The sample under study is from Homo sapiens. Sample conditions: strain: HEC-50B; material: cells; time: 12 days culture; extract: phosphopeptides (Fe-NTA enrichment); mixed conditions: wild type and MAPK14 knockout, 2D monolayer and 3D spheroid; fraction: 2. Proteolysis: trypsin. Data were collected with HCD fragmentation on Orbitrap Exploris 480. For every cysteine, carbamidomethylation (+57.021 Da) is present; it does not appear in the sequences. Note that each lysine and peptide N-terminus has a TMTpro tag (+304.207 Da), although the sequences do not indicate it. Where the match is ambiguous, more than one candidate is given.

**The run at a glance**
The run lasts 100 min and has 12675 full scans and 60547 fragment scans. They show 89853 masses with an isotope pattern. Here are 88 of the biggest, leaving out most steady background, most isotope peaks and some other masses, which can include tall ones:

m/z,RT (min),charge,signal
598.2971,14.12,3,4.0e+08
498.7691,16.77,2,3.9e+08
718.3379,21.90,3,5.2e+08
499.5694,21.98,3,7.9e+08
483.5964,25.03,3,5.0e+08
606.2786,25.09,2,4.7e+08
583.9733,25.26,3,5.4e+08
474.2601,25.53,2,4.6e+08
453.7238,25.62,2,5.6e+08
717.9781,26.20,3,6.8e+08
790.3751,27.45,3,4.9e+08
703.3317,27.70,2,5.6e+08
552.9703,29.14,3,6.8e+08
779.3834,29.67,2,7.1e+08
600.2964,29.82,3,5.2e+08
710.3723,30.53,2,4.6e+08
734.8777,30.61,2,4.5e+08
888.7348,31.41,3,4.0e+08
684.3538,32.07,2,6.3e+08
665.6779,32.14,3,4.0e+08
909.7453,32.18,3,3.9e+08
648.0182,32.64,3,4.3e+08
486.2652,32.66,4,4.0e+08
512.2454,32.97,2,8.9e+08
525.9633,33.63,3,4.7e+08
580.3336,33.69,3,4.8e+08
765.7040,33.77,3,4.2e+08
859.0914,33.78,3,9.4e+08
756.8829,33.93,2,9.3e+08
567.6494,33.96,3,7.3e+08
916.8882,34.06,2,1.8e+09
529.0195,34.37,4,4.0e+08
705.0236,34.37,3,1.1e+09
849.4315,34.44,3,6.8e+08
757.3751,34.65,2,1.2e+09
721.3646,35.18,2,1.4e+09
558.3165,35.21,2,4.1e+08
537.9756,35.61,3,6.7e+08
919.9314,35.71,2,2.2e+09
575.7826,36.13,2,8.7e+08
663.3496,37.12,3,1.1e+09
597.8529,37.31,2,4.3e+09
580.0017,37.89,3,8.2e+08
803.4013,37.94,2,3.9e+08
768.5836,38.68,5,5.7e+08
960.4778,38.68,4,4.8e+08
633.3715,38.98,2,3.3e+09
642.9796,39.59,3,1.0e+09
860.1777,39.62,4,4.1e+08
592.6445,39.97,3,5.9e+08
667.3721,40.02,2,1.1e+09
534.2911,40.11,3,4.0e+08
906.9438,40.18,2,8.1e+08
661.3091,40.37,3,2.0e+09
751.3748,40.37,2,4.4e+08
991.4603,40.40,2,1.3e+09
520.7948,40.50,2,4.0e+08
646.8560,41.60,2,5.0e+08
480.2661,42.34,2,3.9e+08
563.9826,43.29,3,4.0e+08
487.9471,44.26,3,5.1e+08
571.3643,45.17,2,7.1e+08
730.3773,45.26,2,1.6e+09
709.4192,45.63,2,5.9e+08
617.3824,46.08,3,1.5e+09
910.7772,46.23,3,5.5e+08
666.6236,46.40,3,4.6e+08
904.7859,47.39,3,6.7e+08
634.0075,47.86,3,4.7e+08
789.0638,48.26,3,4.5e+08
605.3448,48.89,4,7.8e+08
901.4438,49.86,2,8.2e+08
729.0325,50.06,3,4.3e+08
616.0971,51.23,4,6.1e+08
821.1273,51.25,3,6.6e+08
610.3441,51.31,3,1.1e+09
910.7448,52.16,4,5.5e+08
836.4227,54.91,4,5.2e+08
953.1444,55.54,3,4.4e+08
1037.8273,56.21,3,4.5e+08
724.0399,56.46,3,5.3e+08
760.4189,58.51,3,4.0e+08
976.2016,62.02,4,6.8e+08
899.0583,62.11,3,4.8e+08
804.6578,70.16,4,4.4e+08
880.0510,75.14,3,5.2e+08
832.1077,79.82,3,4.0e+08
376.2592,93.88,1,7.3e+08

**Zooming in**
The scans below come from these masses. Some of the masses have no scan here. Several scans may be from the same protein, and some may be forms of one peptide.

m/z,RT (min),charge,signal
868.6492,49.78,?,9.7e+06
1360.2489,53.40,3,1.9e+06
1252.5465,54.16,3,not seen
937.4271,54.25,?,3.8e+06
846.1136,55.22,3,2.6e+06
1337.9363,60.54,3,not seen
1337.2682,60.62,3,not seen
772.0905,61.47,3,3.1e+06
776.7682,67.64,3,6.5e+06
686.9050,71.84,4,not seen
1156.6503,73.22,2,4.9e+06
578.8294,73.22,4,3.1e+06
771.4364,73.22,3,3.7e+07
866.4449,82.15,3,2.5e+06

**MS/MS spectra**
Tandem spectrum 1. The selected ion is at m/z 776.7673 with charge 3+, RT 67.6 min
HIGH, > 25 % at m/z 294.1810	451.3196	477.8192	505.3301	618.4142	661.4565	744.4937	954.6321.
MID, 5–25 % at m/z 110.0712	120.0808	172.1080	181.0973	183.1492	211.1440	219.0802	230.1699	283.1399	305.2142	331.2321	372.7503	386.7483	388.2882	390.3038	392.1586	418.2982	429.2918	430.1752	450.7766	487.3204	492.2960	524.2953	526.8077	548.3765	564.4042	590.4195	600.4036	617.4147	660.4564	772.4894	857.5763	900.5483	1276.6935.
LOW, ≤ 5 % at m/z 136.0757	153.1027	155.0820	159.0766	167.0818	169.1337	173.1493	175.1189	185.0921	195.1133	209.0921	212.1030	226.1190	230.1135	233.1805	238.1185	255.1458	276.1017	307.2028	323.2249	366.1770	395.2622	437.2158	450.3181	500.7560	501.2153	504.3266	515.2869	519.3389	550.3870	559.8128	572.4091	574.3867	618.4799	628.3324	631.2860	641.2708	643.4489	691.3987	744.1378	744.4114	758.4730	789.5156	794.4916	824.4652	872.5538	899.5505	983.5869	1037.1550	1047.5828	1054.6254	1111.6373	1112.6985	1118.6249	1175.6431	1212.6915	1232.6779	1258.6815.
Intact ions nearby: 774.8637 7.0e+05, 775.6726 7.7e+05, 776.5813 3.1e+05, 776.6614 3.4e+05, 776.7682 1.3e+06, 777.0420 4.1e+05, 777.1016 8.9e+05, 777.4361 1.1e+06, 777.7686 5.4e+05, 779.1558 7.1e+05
Match: ISLPGQM[Oxidation]AGTPIT[Phospho]PLK (near certain, 99%)
From: Golgi reassembly-stacking protein 2 (GORASP2, Q9H8Y8)
Fragment assignments: 155.0820 internal-PG | 159.0766 internal-GT | 183.1492 internal-LP-CO | 211.1440 internal-LP | 212.1030 internal-AGT-H2O | 219.0802 internal-M[Oxidation]A | 230.1135 internal-AGT | 276.1017 internal-QM[Oxidation] | 283.1399 internal-PGQ | 305.2142 intact tag | 331.2321 y3²⁺ | 372.7503 y4-H3PO4²⁺ | 390.3038 a1 | 392.1586 internal-PIT[Phospho] | 418.2982 b1 | 429.2918 y5-H3PO4²⁺ | 430.1752 internal-PGQM[Oxidation] | 451.3196 y1 | 477.8192 y6-H3PO4²⁺ | 487.3204 b2-H2O | 501.2153 internal-PGQM[Oxidation]A | 505.3301 b2 | 526.8077 y6²⁺ | 564.4042 y2 | 590.4195 a3 | 600.4036 b3-H2O | 618.4142 b3 | 643.4489 y3-H2O | 661.4565 y3 | 744.4937 y4-H3PO4 | 772.4894 b5 | 824.4652 y4-H2O | 857.5763 y5-H3PO4 | 872.5538 a6 | 900.5483 b6 | 954.6321 y6-H3PO4 | 983.5869 b7-CH4SO | 1047.5828 b7 | 1054.6254 b8-CH4SO | 1111.6373 b9-CH4SO | 1112.6985 y8-H3PO4 | 1118.6249 b8 | 1175.6431 b9 | 1212.6915 b10-CH4SO | 1258.6815 b10-H2O | 1276.6935 b10

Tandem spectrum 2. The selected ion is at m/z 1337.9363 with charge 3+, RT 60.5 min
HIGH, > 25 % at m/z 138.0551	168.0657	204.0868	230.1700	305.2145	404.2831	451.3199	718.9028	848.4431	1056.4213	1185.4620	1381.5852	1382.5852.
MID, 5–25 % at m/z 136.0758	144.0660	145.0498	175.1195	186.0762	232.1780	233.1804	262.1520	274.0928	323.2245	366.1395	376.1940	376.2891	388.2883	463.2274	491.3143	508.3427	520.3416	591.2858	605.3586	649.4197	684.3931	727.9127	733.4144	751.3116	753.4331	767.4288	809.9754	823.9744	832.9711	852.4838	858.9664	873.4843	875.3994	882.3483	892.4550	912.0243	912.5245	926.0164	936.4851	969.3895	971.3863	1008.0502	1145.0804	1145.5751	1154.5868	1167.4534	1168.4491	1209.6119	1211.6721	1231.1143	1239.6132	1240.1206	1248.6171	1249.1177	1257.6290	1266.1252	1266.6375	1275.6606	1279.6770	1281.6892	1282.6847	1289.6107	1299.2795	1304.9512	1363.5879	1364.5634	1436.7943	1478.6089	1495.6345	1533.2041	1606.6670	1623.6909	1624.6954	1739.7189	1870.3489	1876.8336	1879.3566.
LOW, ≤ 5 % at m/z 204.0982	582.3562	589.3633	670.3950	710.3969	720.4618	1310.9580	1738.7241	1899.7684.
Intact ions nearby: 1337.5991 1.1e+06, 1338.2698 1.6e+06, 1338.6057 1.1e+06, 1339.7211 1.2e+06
Match: VSNQDSKS[Phospho]PLGFYCDQNPVESSMCQSNSR at M+2 (near certain, 98%)
From: Nuclear receptor coactivator 3 (NCOA3, Q9Y6Q9)
Fragment assignments: 136.0758 Imm-Y | 175.1195 y1 | 262.1520 y2 | 305.2145 intact tag | 376.1940 y3 | 376.2891 a1 | 404.2831 b1 | 463.2274 y4 | 491.3143 b2 | 520.3416 internal-SK | 591.2858 y5 | 605.3586 b3 | 684.3931 b7²⁺ | 718.9028 b8-H3PO4²⁺ | 733.4144 b4 | 751.3116 y6 | 767.4288 b9-H3PO4²⁺ | 823.9744 b10-H3PO4²⁺ | 848.4431 b5 | 852.4838 b11-H3PO4²⁺ | 882.3483 y7 | 926.0164 b12-H3PO4²⁺ | 969.3895 y8 | 1056.4213 y9 | 1145.0804 b15-H3PO4²⁺ | 1145.5751 b15-H3PO4²⁺ iso1 | 1167.4534 y10-H2O | 1168.4491 y10-NH3 | 1185.4620 y10 | 1266.1252 b17-H3PO4²⁺ | 1266.6375 b17-H3PO4²⁺ iso1 | 1363.5879 y12-H2O | 1364.5634 y12-NH3 | 1381.5852 y12 | 1382.5852 y12 iso1 | 1436.7943 b8-H3PO4 | 1478.6089 y13-NH3 | 1495.6345 y13 | 1606.6670 y14-NH3 | 1623.6909 y14 | 1624.6954 y14 iso1 | 1738.7241 y15 | 1739.7189 y15 iso1

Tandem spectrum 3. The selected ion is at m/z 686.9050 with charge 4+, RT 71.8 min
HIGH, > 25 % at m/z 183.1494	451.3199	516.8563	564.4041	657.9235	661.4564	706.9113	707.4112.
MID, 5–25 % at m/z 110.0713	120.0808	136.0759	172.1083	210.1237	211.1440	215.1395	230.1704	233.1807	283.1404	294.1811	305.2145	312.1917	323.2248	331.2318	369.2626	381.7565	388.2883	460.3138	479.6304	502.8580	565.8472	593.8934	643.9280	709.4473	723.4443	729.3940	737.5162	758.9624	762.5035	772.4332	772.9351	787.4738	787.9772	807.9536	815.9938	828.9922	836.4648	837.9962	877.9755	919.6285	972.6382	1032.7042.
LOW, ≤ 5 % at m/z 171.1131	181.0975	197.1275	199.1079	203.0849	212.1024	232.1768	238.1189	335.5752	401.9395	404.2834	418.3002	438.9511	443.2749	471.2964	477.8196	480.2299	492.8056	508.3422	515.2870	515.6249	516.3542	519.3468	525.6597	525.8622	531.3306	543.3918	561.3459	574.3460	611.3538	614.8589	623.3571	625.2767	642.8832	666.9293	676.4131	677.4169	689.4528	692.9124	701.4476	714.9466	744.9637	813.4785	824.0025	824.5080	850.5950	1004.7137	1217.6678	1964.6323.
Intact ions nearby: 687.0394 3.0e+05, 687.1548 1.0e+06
Against scan 1, this peptide measures about 416.31 Da heavier. Recurring here: that scan's y1, y2, y3 and y3²⁺.
Match: KIS[Phospho]LPGQMAGTPITPLK (near certain, 99%)
From: Golgi reassembly-stacking protein 2 (GORASP2, Q9H8Y8)
Fragment assignments: 171.1131 internal-TP-CO | 181.0975 internal-TP-H2O | 183.1494 internal-LP-CO | 197.1275 internal-IT-H2O | 199.1079 internal-TP | 203.0849 internal-MA | 211.1440 internal-LP | 215.1395 internal-IT | 283.1404 internal-PGQ | 294.1811 internal-TPI-H2O | 305.2145 intact tag | 312.1917 internal-TPI | 331.2318 y3²⁺ | 369.2626 b1²⁺ | 381.7565 y4²⁺ | 451.3199 y1 | 460.3138 b3-H3PO4²⁺ | 477.8196 y6-H2O²⁺ | 516.8563 b4-H3PO4²⁺ | 564.4041 y2 | 565.8472 b4²⁺ | 593.8934 b6-H3PO4²⁺ | 642.8832 b6²⁺ | 657.9235 b7-H3PO4²⁺ | 661.4564 y3 | 706.9113 b7²⁺ | 707.4112 b7²⁺ iso1 | 723.4443 b8-H3PO4²⁺ | 737.5162 b1 | 758.9624 b9-H3PO4²⁺ | 762.5035 y4 | 772.4332 b8²⁺ | 772.9351 b8²⁺ iso1 | 787.4738 b10-H3PO4²⁺ | 787.9772 b10-H3PO4²⁺ iso1 | 807.9536 b9²⁺ | 836.4648 b10²⁺ | 837.9962 b11-H3PO4²⁺ | 850.5950 b2 | 877.9755 b11-H2O²⁺ | 919.6285 b3-H3PO4 | 972.6382 y6 | 1032.7042 b4-H3PO4

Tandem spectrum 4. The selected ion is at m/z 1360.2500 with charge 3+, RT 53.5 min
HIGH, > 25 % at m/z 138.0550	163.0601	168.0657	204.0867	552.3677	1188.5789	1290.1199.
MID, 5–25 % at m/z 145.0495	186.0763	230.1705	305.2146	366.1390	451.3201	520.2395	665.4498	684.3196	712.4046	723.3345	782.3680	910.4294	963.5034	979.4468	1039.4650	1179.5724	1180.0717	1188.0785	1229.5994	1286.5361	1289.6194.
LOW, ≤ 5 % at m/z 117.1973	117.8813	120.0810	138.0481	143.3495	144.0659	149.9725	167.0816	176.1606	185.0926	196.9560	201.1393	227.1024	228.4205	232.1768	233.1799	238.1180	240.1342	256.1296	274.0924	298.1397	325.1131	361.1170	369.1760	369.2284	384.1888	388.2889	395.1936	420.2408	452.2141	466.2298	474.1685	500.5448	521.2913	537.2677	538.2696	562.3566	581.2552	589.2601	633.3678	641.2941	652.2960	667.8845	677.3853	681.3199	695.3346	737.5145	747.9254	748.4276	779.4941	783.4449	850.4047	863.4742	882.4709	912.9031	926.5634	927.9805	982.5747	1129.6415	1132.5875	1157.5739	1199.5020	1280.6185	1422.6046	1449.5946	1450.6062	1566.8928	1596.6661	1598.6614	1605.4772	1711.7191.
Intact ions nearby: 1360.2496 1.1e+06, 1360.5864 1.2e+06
Match: DTCTQECSYFN[Glycan:HexNAc2Hex8]ITK at M+1 (very likely, 90%)
From: Integrin beta-1 (ITGB1, P05556)
Fragment assignments: 120.0810 Imm-F | 138.0550 oxonium HexNAc fragment | 144.0659 oxonium HexNAc fragment | 168.0657 oxonium HexNAc-2H2O | 186.0763 oxonium HexNAc-H2O | 204.0867 oxonium HexNAc | 305.2146 intact tag | 366.1390 oxonium HexHexNAc | 420.2408 b1 | 451.3201 y1 | 521.2913 b2 | 538.2696 internal-YFNI | 552.3677 y2 | 665.4498 y3 | 681.3199 b3 | 779.4941 y4 | 782.3680 b4 | 910.4294 b5 | 926.5634 y5 | 1039.4650 b6 | 1188.0785 Y0²⁺ | 1188.5789 Y0²⁺ iso1 | 1199.5020 b7 | 1286.5361 b8 | 1289.6194 Y1²⁺ | 1290.1199 Y1²⁺ iso1 | 1449.5946 b9 | 1450.6062 b9 iso1 | 1596.6661 b10

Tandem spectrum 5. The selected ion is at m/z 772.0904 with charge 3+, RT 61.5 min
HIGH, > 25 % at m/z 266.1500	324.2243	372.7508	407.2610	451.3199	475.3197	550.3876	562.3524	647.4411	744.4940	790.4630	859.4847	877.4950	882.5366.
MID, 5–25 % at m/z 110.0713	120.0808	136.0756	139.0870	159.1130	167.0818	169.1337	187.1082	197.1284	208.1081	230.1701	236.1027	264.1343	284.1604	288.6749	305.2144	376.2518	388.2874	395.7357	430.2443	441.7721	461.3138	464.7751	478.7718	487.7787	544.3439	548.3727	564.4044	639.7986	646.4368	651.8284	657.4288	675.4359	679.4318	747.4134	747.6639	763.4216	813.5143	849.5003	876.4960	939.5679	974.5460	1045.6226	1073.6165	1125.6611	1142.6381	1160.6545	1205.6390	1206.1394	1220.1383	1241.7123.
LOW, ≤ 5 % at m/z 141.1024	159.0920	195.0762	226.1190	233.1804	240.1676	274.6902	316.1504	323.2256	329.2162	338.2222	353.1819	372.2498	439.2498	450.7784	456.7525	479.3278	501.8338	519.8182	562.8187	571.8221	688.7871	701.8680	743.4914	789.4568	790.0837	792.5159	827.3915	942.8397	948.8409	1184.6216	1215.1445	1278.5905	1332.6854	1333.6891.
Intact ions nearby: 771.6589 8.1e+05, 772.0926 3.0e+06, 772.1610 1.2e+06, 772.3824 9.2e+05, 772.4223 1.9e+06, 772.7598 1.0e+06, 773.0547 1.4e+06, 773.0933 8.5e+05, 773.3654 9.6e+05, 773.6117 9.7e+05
Match: AVSLDSPVSVGSS[Phospho]PPVK (near certain, 98%)
From: Nuclear receptor coactivator 3 (NCOA3, Q9Y6Q9)
Fragment assignments: 159.1130 internal-VS-CO | 169.1337 internal-PV-CO | 187.1082 internal-VS | 197.1284 internal-PV | 266.1500 internal-SPV-H2O | 284.1604 internal-SPV | 305.2144 intact tag | 316.1504 internal-SLD | 324.2243 y3²⁺ | 372.7508 y4²⁺ | 376.2518 b1 | 407.2610 y5-H3PO4²⁺ | 450.7784 y6-H3PO4²⁺ | 451.3199 y1 | 475.3197 b2 | 544.3439 b3-H2O | 550.3876 y2 | 562.3524 b3 | 647.4411 y3 | 657.4288 b4-H2O | 675.4359 b4 | 744.4940 y4 | 790.4630 b5 | 813.5143 y5-H3PO4 | 849.5003 a6 | 859.4847 b6-H2O | 877.4950 b6 | 974.5460 b7 | 1045.6226 a8 | 1073.6165 b8 | 1142.6381 b9-H2O | 1160.6545 b9 | 1241.7123 b10-H2O

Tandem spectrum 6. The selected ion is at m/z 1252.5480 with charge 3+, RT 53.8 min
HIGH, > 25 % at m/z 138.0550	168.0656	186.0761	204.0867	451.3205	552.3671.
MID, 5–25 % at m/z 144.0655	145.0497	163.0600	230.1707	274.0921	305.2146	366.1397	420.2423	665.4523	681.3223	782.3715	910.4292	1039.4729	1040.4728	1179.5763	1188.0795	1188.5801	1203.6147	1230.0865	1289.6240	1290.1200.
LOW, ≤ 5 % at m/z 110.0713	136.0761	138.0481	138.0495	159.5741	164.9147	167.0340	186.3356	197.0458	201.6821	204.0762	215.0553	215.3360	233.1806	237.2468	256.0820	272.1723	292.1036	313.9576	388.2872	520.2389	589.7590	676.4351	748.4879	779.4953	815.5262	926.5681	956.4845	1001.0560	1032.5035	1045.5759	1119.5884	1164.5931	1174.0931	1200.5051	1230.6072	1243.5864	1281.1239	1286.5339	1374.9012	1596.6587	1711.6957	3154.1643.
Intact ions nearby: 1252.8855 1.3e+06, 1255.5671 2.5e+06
Match: DTCTQECSYFNITK, glycosylated (about 1378 Da of glycan, composition uncertain), taking the precursor as the M+2 isotope peak (very likely, 90%)
From: Integrin beta-1 (ITGB1, P05556)
Fragment assignments: 136.0761 Imm-Y | 138.0550 oxonium HexNAc fragment | 144.0655 oxonium HexNAc fragment | 168.0656 oxonium HexNAc-2H2O | 186.0761 oxonium HexNAc-H2O | 204.0867 oxonium HexNAc | 305.2146 intact tag | 366.1397 oxonium HexHexNAc | 420.2423 b1 | 451.3205 y1 | 552.3671 y2 | 665.4523 y3 | 681.3223 b3 | 779.4953 y4 | 782.3715 b4 | 910.4292 b5 | 926.5681 y5 | 1039.4729 b6 | 1040.4728 b6 iso1 | 1188.0795 Y0²⁺ | 1286.5339 b8 | 1289.6240 Y1²⁺ | 1290.1200 Y1²⁺ iso1 | 1596.6587 b10

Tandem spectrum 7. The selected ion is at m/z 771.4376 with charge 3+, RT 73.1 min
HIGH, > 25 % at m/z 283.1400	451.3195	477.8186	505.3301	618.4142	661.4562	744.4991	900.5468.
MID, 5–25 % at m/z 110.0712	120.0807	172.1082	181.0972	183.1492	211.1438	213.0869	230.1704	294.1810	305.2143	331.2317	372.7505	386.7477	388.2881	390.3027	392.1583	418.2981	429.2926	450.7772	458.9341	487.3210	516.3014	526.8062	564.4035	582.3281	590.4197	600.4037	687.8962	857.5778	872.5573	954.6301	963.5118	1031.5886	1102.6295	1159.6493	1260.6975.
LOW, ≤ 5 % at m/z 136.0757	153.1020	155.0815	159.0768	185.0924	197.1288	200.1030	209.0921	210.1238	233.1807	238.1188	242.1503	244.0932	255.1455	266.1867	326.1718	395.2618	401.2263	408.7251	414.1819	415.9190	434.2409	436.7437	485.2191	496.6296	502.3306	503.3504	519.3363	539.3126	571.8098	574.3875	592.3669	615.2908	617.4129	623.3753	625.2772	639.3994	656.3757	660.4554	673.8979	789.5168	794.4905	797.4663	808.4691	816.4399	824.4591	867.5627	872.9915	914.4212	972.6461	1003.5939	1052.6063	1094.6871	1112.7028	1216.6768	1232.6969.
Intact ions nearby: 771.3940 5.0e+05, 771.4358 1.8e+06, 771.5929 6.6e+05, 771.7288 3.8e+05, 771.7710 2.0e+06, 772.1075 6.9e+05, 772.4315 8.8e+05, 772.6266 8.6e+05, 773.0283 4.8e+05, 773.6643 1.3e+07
Compared with scan 1, this peptide measures about 15.99 Da lighter. The peaks in common include that scan's b2, b3, b6, y1, y2, y3, y3²⁺ and y6²⁺. Moved by the same mass: scan 1's b7 to 1031.5886, b8 to 1102.6295, b9 to 1159.6493, b10 to 1260.6975.
Match: ISLPGQMAGTPIT[Phospho]PLK (near certain, 99%)
From: Golgi reassembly-stacking protein 2 (GORASP2, Q9H8Y8)
Fragment assignments: 155.0815 internal-PG | 159.0768 internal-GT | 183.1492 internal-LP-CO | 211.1438 internal-LP | 283.1400 internal-PGQ | 305.2143 intact tag | 331.2317 y3²⁺ | 372.7505 y4-H3PO4²⁺ | 390.3027 a1 | 392.1583 internal-PIT[Phospho] | 414.1819 internal-PGQM | 418.2981 b1 | 429.2926 y5-H3PO4²⁺ | 451.3195 y1 | 477.8186 y6-H3PO4²⁺ | 485.2191 internal-PGQMA | 487.3210 b2-H2O | 505.3301 b2 | 526.8062 y6²⁺ | 564.4035 y2 | 590.4197 a3 | 592.3669 y9-H3PO4²⁺ | 600.4037 b3-H2O | 618.4142 b3 | 661.4562 y3 | 744.4991 y4-H3PO4 | 824.4591 y4-H2O | 857.5778 y5-H3PO4 | 872.5573 a6 | 900.5468 b6 | 954.6301 y6-H3PO4 | 1003.5939 a7 | 1031.5886 b7 | 1052.6063 y6 | 1102.6295 b8 | 1112.7028 y8-H3PO4 | 1159.6493 b9 | 1232.6969 a10 | 1260.6975 b10

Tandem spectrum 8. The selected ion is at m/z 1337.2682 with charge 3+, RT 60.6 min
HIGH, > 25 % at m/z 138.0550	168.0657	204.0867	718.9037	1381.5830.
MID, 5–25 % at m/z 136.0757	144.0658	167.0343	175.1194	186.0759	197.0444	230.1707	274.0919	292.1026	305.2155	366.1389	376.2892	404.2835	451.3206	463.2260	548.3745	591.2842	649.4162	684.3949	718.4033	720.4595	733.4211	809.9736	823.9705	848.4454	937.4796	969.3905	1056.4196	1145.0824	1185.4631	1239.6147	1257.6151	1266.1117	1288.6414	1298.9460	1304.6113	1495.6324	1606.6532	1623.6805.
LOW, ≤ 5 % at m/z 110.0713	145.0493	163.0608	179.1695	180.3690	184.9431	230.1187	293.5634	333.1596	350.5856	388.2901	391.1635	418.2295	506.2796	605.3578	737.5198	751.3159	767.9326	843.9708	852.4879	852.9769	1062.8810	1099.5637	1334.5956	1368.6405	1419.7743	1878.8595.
Match: VSNQDSKS[Phospho]PLGFYCDQNPVESSMCQSNSR (very likely, 95%)
From: Nuclear receptor coactivator 3 (NCOA3, Q9Y6Q9)
Fragment assignments: 136.0757 Imm-Y | 175.1194 y1 | 305.2155 intact tag | 376.2892 a1 | 404.2835 b1 | 463.2260 y4 | 591.2842 y5 | 605.3578 b3 | 684.3949 b7²⁺ | 718.9037 b8-H3PO4²⁺ | 733.4211 b4 | 751.3159 y6 | 823.9705 b10-H3PO4²⁺ | 848.4454 b5 | 852.4879 b11-H3PO4²⁺ | 969.3905 y8 | 1056.4196 y9 | 1145.0824 b15-H3PO4²⁺ | 1185.4631 y10 | 1304.6113 precursor-H3PO4³⁺ | 1381.5830 y12 | 1495.6324 y13 | 1606.6532 y14-NH3 | 1623.6805 y14

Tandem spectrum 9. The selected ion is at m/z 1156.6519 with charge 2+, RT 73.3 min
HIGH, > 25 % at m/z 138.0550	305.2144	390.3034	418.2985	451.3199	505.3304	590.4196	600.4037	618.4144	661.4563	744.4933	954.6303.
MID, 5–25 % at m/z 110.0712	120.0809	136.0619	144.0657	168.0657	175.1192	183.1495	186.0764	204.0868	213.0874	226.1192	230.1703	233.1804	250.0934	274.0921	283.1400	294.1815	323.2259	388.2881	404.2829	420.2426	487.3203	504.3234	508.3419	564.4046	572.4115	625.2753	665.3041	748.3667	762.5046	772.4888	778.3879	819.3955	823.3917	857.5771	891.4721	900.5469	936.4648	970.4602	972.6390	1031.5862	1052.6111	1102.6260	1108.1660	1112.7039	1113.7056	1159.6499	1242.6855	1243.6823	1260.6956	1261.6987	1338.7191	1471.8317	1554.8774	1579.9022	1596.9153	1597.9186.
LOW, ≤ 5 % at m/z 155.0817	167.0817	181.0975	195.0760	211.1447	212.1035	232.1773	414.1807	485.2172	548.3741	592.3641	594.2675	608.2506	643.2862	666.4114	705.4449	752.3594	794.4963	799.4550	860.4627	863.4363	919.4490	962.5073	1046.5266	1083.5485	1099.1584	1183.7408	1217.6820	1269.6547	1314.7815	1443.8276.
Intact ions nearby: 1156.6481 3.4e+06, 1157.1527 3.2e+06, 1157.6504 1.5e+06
Same neutral mass as scan 7, in a different charge state and at about the same time. Shared peaks include scan 7's b7, b8, b9, b10, y1, y2, y3 and y6.
Match: ISLPGQMAGTPIT[Phospho]PLK (near certain, 99%)
From: Golgi reassembly-stacking protein 2 (GORASP2, Q9H8Y8)
Fragment assignments: 155.0817 internal-PG | 183.1495 internal-LP-CO | 211.1447 internal-LP | 283.1400 internal-PGQ | 305.2144 intact tag | 390.3034 a1 | 414.1807 internal-PGQM | 418.2985 b1 | 451.3199 y1 | 485.2172 internal-PGQMA | 487.3203 b2-H2O | 505.3304 b2 | 564.4046 y2 | 590.4196 a3 | 600.4037 b3-H2O | 618.4144 b3 | 661.4563 y3 | 744.4933 y4-H3PO4 | 772.4888 b5 | 857.5771 y5-H3PO4 | 900.5469 b6 | 954.6303 y6-H3PO4 | 1031.5862 b7 | 1052.6111 y6 | 1102.6260 b8 | 1112.7039 y8-H3PO4 | 1159.6499 b9 | 1183.7408 y9-H3PO4 | 1242.6855 b10-H2O | 1243.6823 b10-H2O iso1 | 1260.6956 b10 | 1261.6987 b10 iso1 | 1314.7815 y10-H3PO4 | 1596.9153 y13-H3PO4

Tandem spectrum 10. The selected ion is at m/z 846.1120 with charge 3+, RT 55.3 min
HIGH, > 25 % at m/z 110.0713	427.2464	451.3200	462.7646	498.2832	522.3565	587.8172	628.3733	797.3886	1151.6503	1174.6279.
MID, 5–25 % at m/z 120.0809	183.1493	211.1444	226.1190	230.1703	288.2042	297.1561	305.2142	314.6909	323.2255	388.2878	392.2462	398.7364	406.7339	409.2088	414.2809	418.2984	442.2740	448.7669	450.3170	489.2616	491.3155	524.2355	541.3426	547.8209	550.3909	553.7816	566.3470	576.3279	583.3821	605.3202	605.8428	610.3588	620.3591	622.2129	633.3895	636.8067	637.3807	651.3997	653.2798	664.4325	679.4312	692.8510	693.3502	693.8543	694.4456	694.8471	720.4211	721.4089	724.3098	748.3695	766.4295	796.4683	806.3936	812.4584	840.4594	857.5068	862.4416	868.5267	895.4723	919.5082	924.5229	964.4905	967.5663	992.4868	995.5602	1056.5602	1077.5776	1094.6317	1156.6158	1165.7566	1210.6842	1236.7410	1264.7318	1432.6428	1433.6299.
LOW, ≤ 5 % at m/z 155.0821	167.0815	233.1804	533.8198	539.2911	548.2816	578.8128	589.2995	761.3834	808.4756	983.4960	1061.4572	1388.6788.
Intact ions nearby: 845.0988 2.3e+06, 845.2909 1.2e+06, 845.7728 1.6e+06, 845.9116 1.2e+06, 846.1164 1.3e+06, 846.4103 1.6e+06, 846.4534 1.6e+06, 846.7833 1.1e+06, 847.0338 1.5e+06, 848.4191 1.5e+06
Match: HVSPAGAAVGIPLS[Phospho]EDEAK (near certain, 99%)
From: Bifunctional purine biosynthesis protein ATIC (ATIC, P31939)
Fragment assignments: 110.0713 Imm-H | 183.1493 internal-IP-CO | 211.1444 internal-IP | 226.1190 internal-PAG | 297.1561 internal-PAGA | 305.2142 intact tag | 314.6909 b3²⁺ | 398.7364 b5²⁺ | 414.2809 a1 | 427.2464 b6²⁺ | 442.2740 b1 | 451.3200 y1 | 462.7646 b7²⁺ | 498.2832 b8²⁺ | 522.3565 y2 | 539.2911 y7-H3PO4²⁺ | 541.3426 b2 | 547.8209 b9²⁺ | 576.3279 b10²⁺ | 587.8172 y8-H3PO4²⁺ | 610.3588 b3-H2O | 622.2129 internal-PLS[Phospho]ED | 628.3733 b3 | 633.3895 y3-H2O | 636.8067 y8²⁺ | 651.3997 y3 | 693.3502 y9²⁺ | 693.8543 y9²⁺ iso1 | 766.4295 y4 | 796.4683 b5 | 895.4723 y5 | 924.5229 b7 | 964.4905 y6-H3PO4 | 967.5663 a8 | 995.5602 b8 | 1077.5776 y7-H3PO4 | 1094.6317 b9 | 1151.6503 b10 | 1174.6279 y8-H3PO4 | 1236.7410 a11 | 1264.7318 b11

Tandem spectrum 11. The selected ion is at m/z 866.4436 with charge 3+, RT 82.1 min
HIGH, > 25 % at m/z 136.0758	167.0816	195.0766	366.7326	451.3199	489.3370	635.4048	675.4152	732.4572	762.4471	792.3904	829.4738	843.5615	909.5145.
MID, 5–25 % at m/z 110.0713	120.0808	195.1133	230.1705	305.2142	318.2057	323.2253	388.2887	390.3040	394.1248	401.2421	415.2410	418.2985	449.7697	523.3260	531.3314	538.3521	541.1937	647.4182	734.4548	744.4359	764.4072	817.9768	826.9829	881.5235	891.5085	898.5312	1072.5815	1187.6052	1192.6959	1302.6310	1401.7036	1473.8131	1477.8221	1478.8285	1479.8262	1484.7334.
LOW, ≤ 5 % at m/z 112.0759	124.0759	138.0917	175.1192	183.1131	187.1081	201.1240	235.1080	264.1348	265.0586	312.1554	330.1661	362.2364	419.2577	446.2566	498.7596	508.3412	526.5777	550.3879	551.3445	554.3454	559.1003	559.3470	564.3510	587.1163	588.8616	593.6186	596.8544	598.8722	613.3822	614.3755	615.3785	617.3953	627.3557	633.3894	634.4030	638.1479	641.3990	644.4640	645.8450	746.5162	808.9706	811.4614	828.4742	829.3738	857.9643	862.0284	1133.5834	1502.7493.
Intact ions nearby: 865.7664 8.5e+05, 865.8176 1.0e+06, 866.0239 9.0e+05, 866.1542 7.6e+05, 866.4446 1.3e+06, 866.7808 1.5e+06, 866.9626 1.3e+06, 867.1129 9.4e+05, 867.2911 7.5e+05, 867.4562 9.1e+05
Match: LAWSFYDDVTVPS[Phospho]PPSK (near certain, 99%)
From: RNA N(6)-adenosine-methyltransferase METTL16 (METTL16, Q86W50)
Fragment assignments: 120.0808 Imm-F | 136.0758 Imm-Y | 183.1131 internal-VT-H2O | 195.1133 internal-PP | 201.1240 internal-VT | 235.1080 internal-SF | 265.0586 internal-PS[Phospho] | 305.2142 intact tag | 318.2057 y3²⁺ | 366.7326 y4²⁺ | 390.3040 a1 | 394.1248 internal-YDD | 401.2421 y5-H3PO4²⁺ | 418.2985 b1 | 449.7697 y6-H3PO4²⁺ | 451.3199 y1 | 489.3370 b2 | 498.7596 y6²⁺ | 538.3521 y2 | 541.1937 internal-FYDD | 617.3953 y3-H2O | 635.4048 y3 | 647.4182 a3 | 675.4152 b3 | 732.4572 y4 | 734.4548 a4 | 744.4359 b4-H2O | 762.4471 b4 | 881.5235 a5 | 891.5085 b5-H2O | 898.5312 y6-H3PO4 | 909.5145 b5 | 1072.5815 b6 | 1187.6052 b7 | 1302.6310 b8 | 1401.7036 b9 | 1484.7334 b10-H2O | 1502.7493 b10

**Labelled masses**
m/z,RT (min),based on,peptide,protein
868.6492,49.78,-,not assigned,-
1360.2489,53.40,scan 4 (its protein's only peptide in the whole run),DTCTQECSYFN[Glycan:HexNAc2Hex8]ITK at M+1,ITGB1 (rests on one peptide)
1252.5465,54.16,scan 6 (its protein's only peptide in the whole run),"DTCTQECSYFNITK with an N-glycan of about 1378 Da, composition not settled, taking the precursor as the M+2 isotope peak",ITGB1 (rests on one peptide)
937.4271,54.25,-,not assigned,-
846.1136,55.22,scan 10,HVSPAGAAVGIPLS[Phospho]EDEAK,ATIC
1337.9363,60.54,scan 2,VSNQDSKS[Phospho]PLGFYCDQNPVESSMCQSNSR at M+2,NCOA3
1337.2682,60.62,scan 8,VSNQDSKS[Phospho]PLGFYCDQNPVESSMCQSNSR,NCOA3
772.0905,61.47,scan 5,AVSLDSPVSVGSS[Phospho]PPVK,NCOA3
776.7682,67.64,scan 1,ISLPGQM[Oxidation]AGTPIT[Phospho]PLK,GORASP2
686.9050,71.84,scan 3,KIS[Phospho]LPGQMAGTPITPLK,GORASP2
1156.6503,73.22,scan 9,ISLPGQMAGTPIT[Phospho]PLK,GORASP2
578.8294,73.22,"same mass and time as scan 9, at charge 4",ISLPGQMAGTPIT[Phospho]PLK,GORASP2
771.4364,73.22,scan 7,ISLPGQMAGTPIT[Phospho]PLK,GORASP2
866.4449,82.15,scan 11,LAWSFYDDVTVPS[Phospho]PPSK,METTL16

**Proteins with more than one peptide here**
- Scans 1, 3, 7 and 9: 2 peptides of Golgi reassembly-stacking protein 2 (GORASP2, Q9H8Y8). These scans cover residues 212-228 of its 452 residues.
- Scans 2, 5 and 8: 2 peptides of Nuclear receptor coactivator 3 (NCOA3, Q9Y6Q9). These scans cover residues 562-590 and 855-871 of its 1424 residues.